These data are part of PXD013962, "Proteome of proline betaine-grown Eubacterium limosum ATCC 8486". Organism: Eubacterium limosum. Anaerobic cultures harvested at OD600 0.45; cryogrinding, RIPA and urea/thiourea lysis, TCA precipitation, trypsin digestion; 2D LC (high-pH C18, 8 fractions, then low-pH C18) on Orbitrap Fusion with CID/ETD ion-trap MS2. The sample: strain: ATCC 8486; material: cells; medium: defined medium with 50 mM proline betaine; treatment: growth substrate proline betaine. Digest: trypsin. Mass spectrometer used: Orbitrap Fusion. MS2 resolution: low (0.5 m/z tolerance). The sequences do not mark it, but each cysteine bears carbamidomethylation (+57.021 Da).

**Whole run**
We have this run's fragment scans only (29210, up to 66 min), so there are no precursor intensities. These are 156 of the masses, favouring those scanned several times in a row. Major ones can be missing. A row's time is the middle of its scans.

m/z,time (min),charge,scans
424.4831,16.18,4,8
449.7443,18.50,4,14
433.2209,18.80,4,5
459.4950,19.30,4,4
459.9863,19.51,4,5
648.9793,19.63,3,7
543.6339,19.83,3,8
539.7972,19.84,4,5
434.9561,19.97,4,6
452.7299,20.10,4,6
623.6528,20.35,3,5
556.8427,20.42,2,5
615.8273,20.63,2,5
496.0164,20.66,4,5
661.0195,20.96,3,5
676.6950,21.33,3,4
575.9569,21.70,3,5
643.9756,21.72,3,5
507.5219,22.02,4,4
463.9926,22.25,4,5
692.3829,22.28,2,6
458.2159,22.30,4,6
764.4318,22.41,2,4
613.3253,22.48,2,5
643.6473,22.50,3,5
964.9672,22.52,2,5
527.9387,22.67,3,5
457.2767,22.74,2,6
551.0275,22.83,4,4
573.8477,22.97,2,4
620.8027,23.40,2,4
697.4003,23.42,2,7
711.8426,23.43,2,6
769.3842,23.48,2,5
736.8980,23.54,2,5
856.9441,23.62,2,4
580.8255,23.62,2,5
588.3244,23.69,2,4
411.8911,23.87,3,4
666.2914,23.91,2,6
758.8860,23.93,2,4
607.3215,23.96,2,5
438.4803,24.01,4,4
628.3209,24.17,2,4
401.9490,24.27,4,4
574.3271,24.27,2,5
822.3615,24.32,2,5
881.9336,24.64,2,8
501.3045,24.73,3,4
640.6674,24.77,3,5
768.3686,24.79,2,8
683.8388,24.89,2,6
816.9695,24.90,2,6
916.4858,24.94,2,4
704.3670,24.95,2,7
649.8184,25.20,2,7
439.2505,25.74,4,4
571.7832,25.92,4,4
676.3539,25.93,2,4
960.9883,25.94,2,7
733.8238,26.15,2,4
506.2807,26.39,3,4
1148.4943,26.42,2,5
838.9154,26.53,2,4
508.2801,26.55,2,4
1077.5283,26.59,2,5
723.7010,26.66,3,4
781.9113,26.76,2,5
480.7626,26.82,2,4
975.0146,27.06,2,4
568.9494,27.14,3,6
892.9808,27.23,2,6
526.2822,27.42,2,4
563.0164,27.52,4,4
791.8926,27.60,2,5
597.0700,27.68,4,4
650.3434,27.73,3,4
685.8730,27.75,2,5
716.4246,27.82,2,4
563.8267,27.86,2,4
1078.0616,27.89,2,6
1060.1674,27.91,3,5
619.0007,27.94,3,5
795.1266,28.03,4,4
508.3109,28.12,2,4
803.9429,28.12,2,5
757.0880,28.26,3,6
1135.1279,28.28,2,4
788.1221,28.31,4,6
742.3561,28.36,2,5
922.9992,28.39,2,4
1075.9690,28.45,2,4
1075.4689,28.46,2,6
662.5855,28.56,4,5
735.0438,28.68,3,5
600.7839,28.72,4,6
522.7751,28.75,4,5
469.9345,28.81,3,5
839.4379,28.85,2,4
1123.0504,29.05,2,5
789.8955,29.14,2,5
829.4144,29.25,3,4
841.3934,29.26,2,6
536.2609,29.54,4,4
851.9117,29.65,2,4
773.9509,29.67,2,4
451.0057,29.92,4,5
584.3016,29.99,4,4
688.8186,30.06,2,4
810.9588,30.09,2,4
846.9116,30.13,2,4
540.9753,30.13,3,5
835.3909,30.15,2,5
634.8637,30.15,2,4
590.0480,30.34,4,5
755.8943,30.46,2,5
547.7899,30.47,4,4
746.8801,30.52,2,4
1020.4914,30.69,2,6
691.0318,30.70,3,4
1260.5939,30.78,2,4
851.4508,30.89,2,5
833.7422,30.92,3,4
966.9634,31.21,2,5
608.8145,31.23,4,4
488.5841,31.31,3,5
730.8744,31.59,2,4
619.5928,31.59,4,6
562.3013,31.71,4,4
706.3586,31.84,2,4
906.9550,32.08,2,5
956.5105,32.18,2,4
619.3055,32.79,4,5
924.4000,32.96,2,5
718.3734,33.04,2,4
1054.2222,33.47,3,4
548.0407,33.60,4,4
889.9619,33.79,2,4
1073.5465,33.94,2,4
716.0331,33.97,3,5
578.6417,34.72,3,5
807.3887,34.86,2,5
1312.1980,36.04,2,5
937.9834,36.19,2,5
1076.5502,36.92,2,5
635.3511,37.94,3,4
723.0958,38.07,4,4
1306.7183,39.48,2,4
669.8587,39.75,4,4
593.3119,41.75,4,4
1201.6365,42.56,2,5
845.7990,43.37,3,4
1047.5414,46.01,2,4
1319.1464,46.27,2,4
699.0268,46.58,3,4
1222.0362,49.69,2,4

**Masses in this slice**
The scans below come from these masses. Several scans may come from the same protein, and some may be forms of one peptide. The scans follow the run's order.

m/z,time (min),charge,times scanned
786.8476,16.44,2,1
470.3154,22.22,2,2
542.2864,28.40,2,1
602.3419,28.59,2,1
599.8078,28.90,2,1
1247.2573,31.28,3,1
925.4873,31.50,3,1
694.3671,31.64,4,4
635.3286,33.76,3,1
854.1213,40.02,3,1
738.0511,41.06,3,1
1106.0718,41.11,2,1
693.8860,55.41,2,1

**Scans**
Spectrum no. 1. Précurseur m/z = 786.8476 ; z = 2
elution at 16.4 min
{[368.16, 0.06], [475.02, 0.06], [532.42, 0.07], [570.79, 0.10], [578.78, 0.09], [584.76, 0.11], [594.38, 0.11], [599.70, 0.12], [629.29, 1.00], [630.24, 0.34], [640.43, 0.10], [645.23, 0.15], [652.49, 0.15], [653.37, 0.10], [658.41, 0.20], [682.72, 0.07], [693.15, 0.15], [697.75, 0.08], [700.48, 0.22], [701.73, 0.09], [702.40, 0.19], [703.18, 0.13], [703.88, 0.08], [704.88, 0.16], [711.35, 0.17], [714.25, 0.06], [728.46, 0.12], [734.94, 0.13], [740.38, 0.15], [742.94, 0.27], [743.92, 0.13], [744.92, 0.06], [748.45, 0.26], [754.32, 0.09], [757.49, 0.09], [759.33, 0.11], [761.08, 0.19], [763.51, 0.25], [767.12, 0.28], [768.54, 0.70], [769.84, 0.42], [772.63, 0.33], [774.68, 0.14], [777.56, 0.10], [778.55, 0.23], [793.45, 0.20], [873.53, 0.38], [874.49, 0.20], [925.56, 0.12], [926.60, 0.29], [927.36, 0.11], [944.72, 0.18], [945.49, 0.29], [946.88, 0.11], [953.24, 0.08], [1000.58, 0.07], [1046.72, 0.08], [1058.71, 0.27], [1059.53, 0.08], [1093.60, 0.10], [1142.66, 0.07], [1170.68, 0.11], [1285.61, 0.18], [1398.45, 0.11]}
Peaks accounted for:
mz,ion
532.42,y4
629.29,y5
630.24,y5 13C
658.41,y11++
700.48,b7
740.38,y6-H2O
873.53,y7
874.49,y7 13C
926.60,b9-H2O
944.72,b9
1058.71,y9
1059.53,y9 13C
Interpretation: AVSEQGQDEPQDNR
Estimated confidence: 0.98
Source protein: GspE/PulE family protein (B2M23_00605, A0AAC9QR22)

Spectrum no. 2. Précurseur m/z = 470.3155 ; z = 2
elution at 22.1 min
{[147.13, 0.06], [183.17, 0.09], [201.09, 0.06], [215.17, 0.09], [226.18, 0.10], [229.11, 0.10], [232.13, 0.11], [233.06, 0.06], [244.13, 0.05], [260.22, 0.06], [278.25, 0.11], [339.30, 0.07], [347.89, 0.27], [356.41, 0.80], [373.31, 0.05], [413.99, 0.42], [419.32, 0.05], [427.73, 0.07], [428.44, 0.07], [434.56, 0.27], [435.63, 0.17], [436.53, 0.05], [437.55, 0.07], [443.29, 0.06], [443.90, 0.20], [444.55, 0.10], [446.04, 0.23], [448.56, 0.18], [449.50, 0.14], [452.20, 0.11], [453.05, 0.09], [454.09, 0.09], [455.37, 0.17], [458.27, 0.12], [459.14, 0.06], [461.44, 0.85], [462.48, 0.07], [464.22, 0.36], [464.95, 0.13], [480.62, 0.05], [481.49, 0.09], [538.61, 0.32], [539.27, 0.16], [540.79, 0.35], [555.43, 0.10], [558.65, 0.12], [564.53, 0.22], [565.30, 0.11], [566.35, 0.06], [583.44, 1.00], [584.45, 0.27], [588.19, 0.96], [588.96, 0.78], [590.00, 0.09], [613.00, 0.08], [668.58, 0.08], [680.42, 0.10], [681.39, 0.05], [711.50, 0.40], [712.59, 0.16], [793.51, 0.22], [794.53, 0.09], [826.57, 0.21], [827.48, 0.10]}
Peaks accounted for:
mz,ion
147.13,y1
201.09,a2
229.11,b2
260.22,y2
339.30,b3-H2O
356.41,y6++
373.31,y3
413.99,y7++
461.44,prec-H2O++
583.44,y5
584.45,y5 13C
680.42,b6
681.39,b6 13C
711.50,y6
712.59,y6 13C
793.51,b7
794.53,b7 13C
826.57,y7
827.48,y7 13C
Interpretation: IDKPILLK
Estimated confidence: 0.99
Source protein: 3-deoxy-7-phosphoheptulonate synthase (aroF, A0ABT5UUX8)

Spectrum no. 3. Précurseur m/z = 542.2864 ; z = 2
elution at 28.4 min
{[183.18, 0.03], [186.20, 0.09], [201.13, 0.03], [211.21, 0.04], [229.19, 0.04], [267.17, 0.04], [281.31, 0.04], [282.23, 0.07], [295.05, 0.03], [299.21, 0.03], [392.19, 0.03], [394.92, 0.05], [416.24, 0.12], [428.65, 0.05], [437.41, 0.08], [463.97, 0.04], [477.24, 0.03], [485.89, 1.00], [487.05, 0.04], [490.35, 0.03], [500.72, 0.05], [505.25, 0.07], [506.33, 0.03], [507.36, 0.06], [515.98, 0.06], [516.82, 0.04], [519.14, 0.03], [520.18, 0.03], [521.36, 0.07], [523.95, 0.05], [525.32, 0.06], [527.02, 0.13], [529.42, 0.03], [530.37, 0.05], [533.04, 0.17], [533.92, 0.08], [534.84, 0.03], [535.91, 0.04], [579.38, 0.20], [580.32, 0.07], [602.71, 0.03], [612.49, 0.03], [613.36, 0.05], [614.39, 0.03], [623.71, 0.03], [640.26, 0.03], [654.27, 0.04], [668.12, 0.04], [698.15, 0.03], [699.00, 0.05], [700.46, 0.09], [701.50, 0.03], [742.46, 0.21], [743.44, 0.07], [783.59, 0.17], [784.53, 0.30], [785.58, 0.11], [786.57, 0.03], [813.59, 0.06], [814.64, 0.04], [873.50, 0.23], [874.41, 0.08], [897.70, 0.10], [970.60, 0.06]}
Peaks accounted for:
mz,ion
183.18,a2
211.21,b2
229.19,y2-NH3
416.24,y4
485.89,y8++
505.25,b4
506.33,b4 13C
579.38,y5
580.32,y5 13C
742.46,y6
743.44,y6 13C
873.50,y7
874.41,y7 13C
970.60,y8
Interpretation: LPMYYGLAR
Estimated confidence: 0.99
Source protein: dTDP-4-amino-4,6-dideoxy-D-glucose transaminase (B2M23_10795, A0AAC9QUS7)

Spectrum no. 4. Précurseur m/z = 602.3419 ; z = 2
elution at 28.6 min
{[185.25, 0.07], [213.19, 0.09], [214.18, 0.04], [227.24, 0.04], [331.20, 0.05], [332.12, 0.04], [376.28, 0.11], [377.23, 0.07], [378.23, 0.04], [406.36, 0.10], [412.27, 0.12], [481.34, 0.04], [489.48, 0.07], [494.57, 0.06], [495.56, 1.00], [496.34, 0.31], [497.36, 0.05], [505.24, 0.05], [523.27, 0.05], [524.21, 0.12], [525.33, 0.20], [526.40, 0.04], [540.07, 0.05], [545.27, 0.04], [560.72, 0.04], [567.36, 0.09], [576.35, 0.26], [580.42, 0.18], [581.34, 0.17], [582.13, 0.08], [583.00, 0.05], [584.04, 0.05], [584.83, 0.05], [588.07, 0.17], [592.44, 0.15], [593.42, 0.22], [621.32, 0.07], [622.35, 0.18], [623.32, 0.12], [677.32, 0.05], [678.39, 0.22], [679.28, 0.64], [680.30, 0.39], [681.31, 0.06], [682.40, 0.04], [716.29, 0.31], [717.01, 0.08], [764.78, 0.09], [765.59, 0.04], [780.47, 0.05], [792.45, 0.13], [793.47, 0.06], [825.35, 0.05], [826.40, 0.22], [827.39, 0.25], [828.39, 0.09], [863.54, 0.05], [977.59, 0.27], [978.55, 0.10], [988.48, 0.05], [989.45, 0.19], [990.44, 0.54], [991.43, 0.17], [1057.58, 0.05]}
Peaks accounted for:
mz,ion
227.24,b2
406.36,y3
412.27,b4
505.24,y4
525.33,b5
526.40,b5 13C
592.44,y5
593.42,prec-H2O++
679.28,y6
780.47,b8-H2O
792.45,y7
793.47,y7 13C
863.54,y8
977.59,y9
978.55,y9 13C
1057.58,b10
Interpretation: LINALSSVMQK
Estimated confidence: 0.99
Source protein: Uncharacterized protein (B2M23_11185, A0AAC9QUQ9)

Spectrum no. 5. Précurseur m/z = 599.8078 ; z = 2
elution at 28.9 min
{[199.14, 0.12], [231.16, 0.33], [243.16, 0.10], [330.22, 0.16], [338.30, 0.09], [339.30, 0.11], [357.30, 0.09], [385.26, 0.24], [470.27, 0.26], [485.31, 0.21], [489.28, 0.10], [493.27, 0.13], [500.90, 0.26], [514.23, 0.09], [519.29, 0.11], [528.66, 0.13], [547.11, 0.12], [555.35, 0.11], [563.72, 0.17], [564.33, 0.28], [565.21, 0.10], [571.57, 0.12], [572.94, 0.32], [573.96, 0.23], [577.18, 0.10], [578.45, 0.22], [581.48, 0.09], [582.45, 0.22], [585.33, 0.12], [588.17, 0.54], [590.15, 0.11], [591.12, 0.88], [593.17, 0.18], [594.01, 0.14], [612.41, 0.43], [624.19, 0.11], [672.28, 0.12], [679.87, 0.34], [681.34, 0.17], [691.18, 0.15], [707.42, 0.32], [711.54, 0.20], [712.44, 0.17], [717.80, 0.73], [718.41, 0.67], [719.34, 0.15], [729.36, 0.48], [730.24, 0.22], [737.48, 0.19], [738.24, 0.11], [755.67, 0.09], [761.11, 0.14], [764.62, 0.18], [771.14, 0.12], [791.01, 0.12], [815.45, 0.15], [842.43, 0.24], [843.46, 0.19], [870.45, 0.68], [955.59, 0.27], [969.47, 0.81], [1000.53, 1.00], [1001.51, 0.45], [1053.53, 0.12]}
Peaks accounted for:
mz,ion
199.14,b2
338.30,y2
339.30,b4-H2O
357.30,b4
470.27,b5
485.31,y3
500.90,y8++
591.12,prec-H2O++
729.36,y5
730.24,y5 13C
842.43,y6
1000.53,y8
1001.51,y8 13C
Interpretation: VVSAIEDFYR
Estimated confidence: 0.99
Source protein: dTDP-4-amino-4,6-dideoxy-D-glucose transaminase (B2M23_10795, A0AAC9QUS7)

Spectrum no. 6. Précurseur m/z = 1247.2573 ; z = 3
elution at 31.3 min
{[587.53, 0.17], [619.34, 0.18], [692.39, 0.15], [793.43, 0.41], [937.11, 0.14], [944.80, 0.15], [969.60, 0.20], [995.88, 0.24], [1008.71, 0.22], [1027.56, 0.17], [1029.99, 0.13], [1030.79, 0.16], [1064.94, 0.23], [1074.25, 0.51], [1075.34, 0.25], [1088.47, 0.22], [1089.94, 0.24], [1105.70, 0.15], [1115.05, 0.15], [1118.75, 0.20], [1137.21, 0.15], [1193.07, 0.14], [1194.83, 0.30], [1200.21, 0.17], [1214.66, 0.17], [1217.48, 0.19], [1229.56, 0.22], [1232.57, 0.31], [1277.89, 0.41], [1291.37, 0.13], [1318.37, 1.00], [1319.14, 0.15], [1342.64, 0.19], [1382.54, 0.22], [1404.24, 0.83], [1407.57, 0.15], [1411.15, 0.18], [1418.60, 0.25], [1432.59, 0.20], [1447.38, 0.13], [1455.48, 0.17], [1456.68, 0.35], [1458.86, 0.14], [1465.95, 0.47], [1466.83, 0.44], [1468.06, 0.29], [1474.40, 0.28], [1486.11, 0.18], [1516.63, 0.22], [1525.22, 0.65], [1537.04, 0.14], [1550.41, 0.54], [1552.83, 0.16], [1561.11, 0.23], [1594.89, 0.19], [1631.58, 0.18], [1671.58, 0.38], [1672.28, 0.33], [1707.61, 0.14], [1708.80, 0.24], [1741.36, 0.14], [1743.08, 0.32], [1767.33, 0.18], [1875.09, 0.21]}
Peaks accounted for:
mz,ion
692.39,y6
793.43,y7
1088.47,y10-NH3
1105.70,y10
1115.05,y31+++
1200.21,y34+++
1232.57,b24++
1277.89,y12
1318.37,b26++
1382.54,b27++
1474.40,b29++
1525.22,b30++
1550.41,y28++
1552.83,y14
1671.58,y31++
1707.61,y32++
1743.08,y33++
1875.09,b19
Interpretation: AAIAAGADGVMIEVHNKPEEALCDGDQAITPDAFDK
Estimated confidence: 0.90
Source protein: 3-deoxy-7-phosphoheptulonate synthase (aroF, A0ABT5UUX8)

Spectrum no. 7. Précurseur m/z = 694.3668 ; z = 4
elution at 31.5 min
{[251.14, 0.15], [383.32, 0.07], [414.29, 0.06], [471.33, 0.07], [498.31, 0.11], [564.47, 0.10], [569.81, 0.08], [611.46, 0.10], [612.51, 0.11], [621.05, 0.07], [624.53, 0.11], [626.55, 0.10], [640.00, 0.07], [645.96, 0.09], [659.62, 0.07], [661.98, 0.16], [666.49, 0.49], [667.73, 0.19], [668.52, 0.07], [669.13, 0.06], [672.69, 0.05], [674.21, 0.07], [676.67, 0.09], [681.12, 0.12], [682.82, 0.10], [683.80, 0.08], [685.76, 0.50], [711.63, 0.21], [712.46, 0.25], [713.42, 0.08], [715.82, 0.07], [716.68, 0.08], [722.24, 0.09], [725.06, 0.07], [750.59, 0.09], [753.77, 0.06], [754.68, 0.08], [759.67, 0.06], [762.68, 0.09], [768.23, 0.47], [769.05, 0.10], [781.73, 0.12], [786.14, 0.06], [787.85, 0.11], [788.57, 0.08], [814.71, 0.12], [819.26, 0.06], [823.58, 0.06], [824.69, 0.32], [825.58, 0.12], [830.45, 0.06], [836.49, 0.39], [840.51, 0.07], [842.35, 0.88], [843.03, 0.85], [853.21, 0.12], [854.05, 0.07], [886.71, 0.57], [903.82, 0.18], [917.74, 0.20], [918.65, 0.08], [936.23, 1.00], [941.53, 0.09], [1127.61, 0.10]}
Peaks accounted for:
mz,ion
251.14,b2
383.32,y3
414.29,b3
498.31,y4
564.47,y10++
569.81,b10++
611.46,y5
621.05,y11++
626.55,b11++
645.96,b18+++
711.63,b13++
712.46,y6
713.42,y6 13C
722.24,b20+++
762.68,y14++
768.23,b14++
787.85,y22+++
819.26,y15++
824.69,b15++
840.51,y7
842.35,y23+++
853.21,b16++
917.74,b17++
941.53,y8
1127.61,y10
Interpretation: IHYSQGVDHTILGLIGETQTIDVHK
Estimated confidence: 0.99
Source protein: 3-deoxy-7-phosphoheptulonate synthase (aroF, A0ABT5UUX8)

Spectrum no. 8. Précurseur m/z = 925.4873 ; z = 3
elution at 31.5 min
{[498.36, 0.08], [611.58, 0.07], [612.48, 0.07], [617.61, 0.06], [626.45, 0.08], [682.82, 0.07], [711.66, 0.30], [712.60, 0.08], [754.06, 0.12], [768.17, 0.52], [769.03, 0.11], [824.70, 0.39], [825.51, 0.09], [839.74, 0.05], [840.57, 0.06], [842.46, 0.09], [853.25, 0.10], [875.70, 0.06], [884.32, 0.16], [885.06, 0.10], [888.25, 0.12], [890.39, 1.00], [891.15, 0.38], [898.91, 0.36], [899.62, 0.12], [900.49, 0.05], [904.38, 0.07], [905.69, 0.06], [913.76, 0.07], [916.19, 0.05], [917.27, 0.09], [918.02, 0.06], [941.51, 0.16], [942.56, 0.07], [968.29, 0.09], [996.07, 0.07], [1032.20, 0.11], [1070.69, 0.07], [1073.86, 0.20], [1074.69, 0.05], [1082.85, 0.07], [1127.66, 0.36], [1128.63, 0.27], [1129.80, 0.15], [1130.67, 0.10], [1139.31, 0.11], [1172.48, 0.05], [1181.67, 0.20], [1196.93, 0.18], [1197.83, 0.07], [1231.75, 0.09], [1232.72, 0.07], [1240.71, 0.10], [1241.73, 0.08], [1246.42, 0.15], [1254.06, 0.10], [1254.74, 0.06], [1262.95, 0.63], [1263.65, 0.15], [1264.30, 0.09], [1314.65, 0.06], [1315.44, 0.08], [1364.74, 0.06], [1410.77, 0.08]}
The same neutral mass as scan 7, at another charge and at about the same time. The peaks in common include scan 7's b14++, b15++, b16++, y4, y7, y8, y10 and y23+++.
Peaks accounted for:
mz,ion
498.36,y4
626.45,b11++
711.66,b13++
768.17,b14++
824.70,b15++
840.57,y7
842.46,y23+++
853.25,b16++
941.51,y8
942.56,y8 13C
968.29,b18++
1032.20,b19++
1070.69,y9
1073.86,y20++ or b20-H2O++
1082.85,b20++
1127.66,y10
1128.63,y10 13C
1139.31,b21++
1196.93,b22++
1240.71,y11
1241.73,y11 13C
1246.42,b23++
1262.95,y23++
1314.65,b24++
1364.74,b12
1410.77,y13
Interpretation: IHYSQGVDHTILGLIGETQTIDVHK
Estimated confidence: 0.99
Source protein: 3-deoxy-7-phosphoheptulonate synthase (aroF, A0ABT5UUX8)

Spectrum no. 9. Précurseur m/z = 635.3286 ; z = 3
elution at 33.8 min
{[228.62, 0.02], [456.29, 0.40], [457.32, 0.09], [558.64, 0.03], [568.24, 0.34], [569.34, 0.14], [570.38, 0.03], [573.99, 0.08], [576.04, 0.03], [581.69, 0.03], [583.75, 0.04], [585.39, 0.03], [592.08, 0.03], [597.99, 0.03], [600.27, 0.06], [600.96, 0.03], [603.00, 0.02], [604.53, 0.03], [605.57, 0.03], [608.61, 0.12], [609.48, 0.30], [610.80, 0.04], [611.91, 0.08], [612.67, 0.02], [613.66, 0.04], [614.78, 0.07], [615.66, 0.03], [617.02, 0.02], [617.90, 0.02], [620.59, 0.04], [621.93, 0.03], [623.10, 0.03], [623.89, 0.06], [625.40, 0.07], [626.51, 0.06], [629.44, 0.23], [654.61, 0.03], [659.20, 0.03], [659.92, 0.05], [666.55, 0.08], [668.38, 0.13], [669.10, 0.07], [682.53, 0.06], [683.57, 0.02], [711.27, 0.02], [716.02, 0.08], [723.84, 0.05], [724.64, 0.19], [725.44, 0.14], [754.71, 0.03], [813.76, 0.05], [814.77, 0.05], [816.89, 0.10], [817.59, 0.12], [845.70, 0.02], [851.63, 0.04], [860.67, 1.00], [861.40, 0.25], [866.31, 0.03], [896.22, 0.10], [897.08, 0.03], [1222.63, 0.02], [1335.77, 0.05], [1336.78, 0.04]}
Peaks accounted for:
mz,ion
456.29,y4
457.32,y4 13C
611.91,b10++
629.44,prec-H2O+++
666.55,y11++
668.38,b11++
682.53,y6
683.57,y6 13C
716.02,b12-H2O++
723.84,y12++
816.89,y13++
860.67,y14++
896.22,y15++
1222.63,b10
1335.77,b11
1336.78,b11 13C
Interpretation: LASWDYYHDALLPLAR
Estimated confidence: 0.99
Source protein: dTDP-4-amino-4,6-dideoxy-D-glucose transaminase (B2M23_10795, A0AAC9QUS7)

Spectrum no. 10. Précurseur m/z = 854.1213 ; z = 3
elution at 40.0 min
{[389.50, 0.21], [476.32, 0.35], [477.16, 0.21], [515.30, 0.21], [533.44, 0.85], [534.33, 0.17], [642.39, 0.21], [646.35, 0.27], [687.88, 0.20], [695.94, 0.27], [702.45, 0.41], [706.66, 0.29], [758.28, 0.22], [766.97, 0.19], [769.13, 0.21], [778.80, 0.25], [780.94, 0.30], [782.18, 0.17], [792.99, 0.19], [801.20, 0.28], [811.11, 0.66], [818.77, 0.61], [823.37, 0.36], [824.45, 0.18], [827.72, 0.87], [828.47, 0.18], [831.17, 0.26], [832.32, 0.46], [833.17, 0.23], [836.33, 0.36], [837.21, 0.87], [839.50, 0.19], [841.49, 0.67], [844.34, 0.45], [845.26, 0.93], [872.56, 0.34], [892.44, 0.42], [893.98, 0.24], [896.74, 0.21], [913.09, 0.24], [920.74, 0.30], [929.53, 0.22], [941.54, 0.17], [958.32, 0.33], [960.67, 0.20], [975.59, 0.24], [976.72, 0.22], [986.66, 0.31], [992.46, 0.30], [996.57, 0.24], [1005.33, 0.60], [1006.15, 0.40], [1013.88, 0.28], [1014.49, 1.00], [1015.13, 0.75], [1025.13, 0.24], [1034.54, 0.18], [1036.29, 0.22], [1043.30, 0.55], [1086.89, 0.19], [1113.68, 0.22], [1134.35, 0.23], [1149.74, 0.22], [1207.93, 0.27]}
Peaks accounted for:
mz,ion
389.50,y3
476.32,y4
515.30,y5-H2O
533.44,y5
534.33,y5 13C
646.35,y6
706.66,b13++
845.26,b15++
872.56,y8
958.32,b17++
986.66,y9
1014.49,b18++
1043.30,b19++
1086.89,b20++
1134.35,b21-H2O++
1149.74,y10
1207.93,b22++
Interpretation: HIMTSTPPNYLGVYNLILGSLEK
Estimated confidence: 0.90
Source protein: HTH cro/C1-type domain-containing protein (PTZ04_16530, A0ABT5USL0)

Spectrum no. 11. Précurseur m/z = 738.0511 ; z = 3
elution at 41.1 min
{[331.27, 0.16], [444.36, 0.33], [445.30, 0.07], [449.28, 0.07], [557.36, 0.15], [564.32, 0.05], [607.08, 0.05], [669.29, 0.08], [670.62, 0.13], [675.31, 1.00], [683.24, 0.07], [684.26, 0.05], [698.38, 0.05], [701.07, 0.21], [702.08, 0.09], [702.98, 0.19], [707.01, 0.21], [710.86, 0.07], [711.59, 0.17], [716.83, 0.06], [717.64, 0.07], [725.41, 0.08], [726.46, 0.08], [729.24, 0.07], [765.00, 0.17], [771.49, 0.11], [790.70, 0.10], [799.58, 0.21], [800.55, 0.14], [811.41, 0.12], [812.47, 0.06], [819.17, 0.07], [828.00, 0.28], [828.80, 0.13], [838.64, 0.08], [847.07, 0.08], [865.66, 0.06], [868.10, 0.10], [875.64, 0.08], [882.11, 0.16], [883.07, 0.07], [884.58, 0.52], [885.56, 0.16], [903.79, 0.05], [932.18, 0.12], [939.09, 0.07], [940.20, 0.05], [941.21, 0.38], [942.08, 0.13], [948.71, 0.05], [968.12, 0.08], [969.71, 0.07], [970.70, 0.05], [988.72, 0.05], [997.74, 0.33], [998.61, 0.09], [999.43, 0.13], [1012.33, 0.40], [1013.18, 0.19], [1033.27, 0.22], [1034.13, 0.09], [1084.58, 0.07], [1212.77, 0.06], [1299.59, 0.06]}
Peaks accounted for:
mz,ion
331.27,y3
444.36,y4
445.30,y4 13C
449.28,b4
557.36,y5
564.32,b11++
607.08,y12++
670.62,y6
683.24,b6
701.07,y14++
707.01,b14++
765.00,y15++
771.49,b15++
799.58,y7
800.55,y7 13C
811.41,b7
812.47,b7 13C
828.00,b16++
838.64,y16++
875.64,b17-H2O++
882.11,y17++
884.58,b17++
932.18,b18-H2O++
941.21,b18++
969.71,y9
970.70,y9 13C
988.72,b19-H2O++
997.74,b19++
999.43,b9
1012.33,y19++
1033.27,b20++
1084.58,y10
1212.77,y12
1299.59,b13
Interpretation: TSPYSFQGMGADGLELLLLAK with an M+1 precursor
Estimated confidence: 0.99
Source protein: 3-deoxy-7-phosphoheptulonate synthase (aroF, A0ABT5UUX8)

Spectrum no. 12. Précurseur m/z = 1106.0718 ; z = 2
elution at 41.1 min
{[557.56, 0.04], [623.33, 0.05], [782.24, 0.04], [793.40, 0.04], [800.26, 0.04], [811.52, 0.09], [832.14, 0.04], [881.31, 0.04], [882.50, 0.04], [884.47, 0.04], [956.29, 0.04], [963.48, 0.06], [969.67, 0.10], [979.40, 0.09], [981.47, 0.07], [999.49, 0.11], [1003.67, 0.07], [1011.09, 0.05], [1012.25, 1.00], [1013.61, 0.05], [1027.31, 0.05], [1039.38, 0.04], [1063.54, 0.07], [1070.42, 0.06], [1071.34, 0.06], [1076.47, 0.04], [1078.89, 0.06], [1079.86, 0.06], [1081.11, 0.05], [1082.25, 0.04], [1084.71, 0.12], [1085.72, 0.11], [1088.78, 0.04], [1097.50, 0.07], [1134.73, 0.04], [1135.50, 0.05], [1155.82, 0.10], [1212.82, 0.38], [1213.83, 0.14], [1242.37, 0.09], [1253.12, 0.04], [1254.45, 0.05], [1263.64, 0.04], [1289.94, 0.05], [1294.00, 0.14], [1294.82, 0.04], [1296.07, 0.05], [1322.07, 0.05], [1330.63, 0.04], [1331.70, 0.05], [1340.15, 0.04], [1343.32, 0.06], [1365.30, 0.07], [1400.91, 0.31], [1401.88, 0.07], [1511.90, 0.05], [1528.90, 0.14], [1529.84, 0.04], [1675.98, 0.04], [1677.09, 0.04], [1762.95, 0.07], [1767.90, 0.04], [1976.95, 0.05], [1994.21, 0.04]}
Peaks accounted for:
mz,ion
557.56,y5
793.40,b7-H2O
811.52,b7
963.48,y18++
969.67,y9
981.47,b9-H2O
999.49,b9
1012.25,y19++
1039.38,b10-NH3
1084.71,y10
1155.82,y11
1212.82,y12
1213.83,y12 13C
1242.37,b12
1400.91,y14
1401.88,y14 13C
1511.90,y15-NH3
1528.90,y15
1529.84,y15 13C
1675.98,y16
1677.09,y16 13C
1762.95,y17
1767.90,b17
1976.95,b19-NH3
Interpretation: TSPYSFQGMGADGLELLLLAK
Estimated confidence: 0.99
Source protein: 3-deoxy-7-phosphoheptulonate synthase (aroF, A0ABT5UUX8)

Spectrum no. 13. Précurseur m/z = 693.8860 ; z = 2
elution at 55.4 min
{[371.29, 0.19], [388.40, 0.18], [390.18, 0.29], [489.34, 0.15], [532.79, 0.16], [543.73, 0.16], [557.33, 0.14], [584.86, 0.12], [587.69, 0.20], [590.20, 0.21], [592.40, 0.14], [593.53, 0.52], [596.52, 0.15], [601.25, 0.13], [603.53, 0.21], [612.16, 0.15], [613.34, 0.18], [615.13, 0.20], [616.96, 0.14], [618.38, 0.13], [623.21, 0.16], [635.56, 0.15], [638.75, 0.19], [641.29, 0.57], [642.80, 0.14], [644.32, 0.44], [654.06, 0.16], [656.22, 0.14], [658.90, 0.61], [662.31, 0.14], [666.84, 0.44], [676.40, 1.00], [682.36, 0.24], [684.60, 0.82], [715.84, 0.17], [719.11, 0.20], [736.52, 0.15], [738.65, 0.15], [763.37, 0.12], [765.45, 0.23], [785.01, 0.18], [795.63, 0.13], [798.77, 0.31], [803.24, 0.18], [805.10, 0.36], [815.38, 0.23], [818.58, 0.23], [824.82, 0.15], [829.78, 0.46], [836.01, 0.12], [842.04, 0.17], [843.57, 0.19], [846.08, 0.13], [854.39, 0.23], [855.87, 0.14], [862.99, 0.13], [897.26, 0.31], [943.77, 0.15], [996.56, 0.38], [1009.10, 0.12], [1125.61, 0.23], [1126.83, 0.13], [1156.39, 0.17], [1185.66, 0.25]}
Peaks accounted for:
mz,ion
557.33,b5
644.32,b6
684.60,prec-H2O++
996.56,b9-H2O
Interpretation: NTLDLSCIPLLK
Estimated confidence: 0.55
Other candidates: another sequence or form - 0.45
Source protein: 3-deoxy-7-phosphoheptulonate synthase (aroF, A0ABT5UUX8), if the peptide is right

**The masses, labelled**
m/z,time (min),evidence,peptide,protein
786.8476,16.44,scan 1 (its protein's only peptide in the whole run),AVSEQGQDEPQDNR,GspE/PulE family protein (A0AAC9QR22) (rests on one peptide)
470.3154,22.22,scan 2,IDKPILLK,aroF
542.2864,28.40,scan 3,LPMYYGLAR,"dTDP-4-amino-4,6-dideoxy-D-glucose transaminase (A0AAC9QUS7)"
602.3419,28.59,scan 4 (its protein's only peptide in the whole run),LINALSSVMQK,Uncharacterized protein (A0AAC9QUQ9) (rests on one peptide)
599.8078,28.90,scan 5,VVSAIEDFYR,"dTDP-4-amino-4,6-dideoxy-D-glucose transaminase (A0AAC9QUS7)"
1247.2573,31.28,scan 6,AAIAAGADGVMIEVHNKPEEALCDGDQAITPDAFDK,aroF
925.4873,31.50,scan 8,IHYSQGVDHTILGLIGETQTIDVHK,aroF
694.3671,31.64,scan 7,IHYSQGVDHTILGLIGETQTIDVHK,aroF
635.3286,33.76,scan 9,LASWDYYHDALLPLAR,"dTDP-4-amino-4,6-dideoxy-D-glucose transaminase (A0AAC9QUS7)"
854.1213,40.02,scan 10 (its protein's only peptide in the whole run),HIMTSTPPNYLGVYNLILGSLEK,HTH cro/C1-type domain-containing protein (A0ABT5USL0) (rests on one peptide)
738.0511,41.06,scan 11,TSPYSFQGMGADGLELLLLAK with an M+1 precursor,aroF
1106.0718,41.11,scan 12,TSPYSFQGMGADGLELLLLAK,aroF
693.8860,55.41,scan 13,NTLDLSCIPLLK (uncertain),"aroF, if the peptide is right"

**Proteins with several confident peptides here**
- Scans 2, 6, 7, 8, 11 and 12: 4 peptides of 3-deoxy-7-phosphoheptulonate synthase (aroF, A0ABT5UUX8). These scans cover residues 28-52, 134-154, 199-206 and 285-320 of its 336 residues. Scan 13 may belong here too.
- Scans 3, 5 and 9: 3 peptides of dTDP-4-amino-4,6-dideoxy-D-glucose transaminase (B2M23_10795, A0AAC9QUS7). These scans cover residues 257-272, 352-360 and 366-375 of its 376 residues.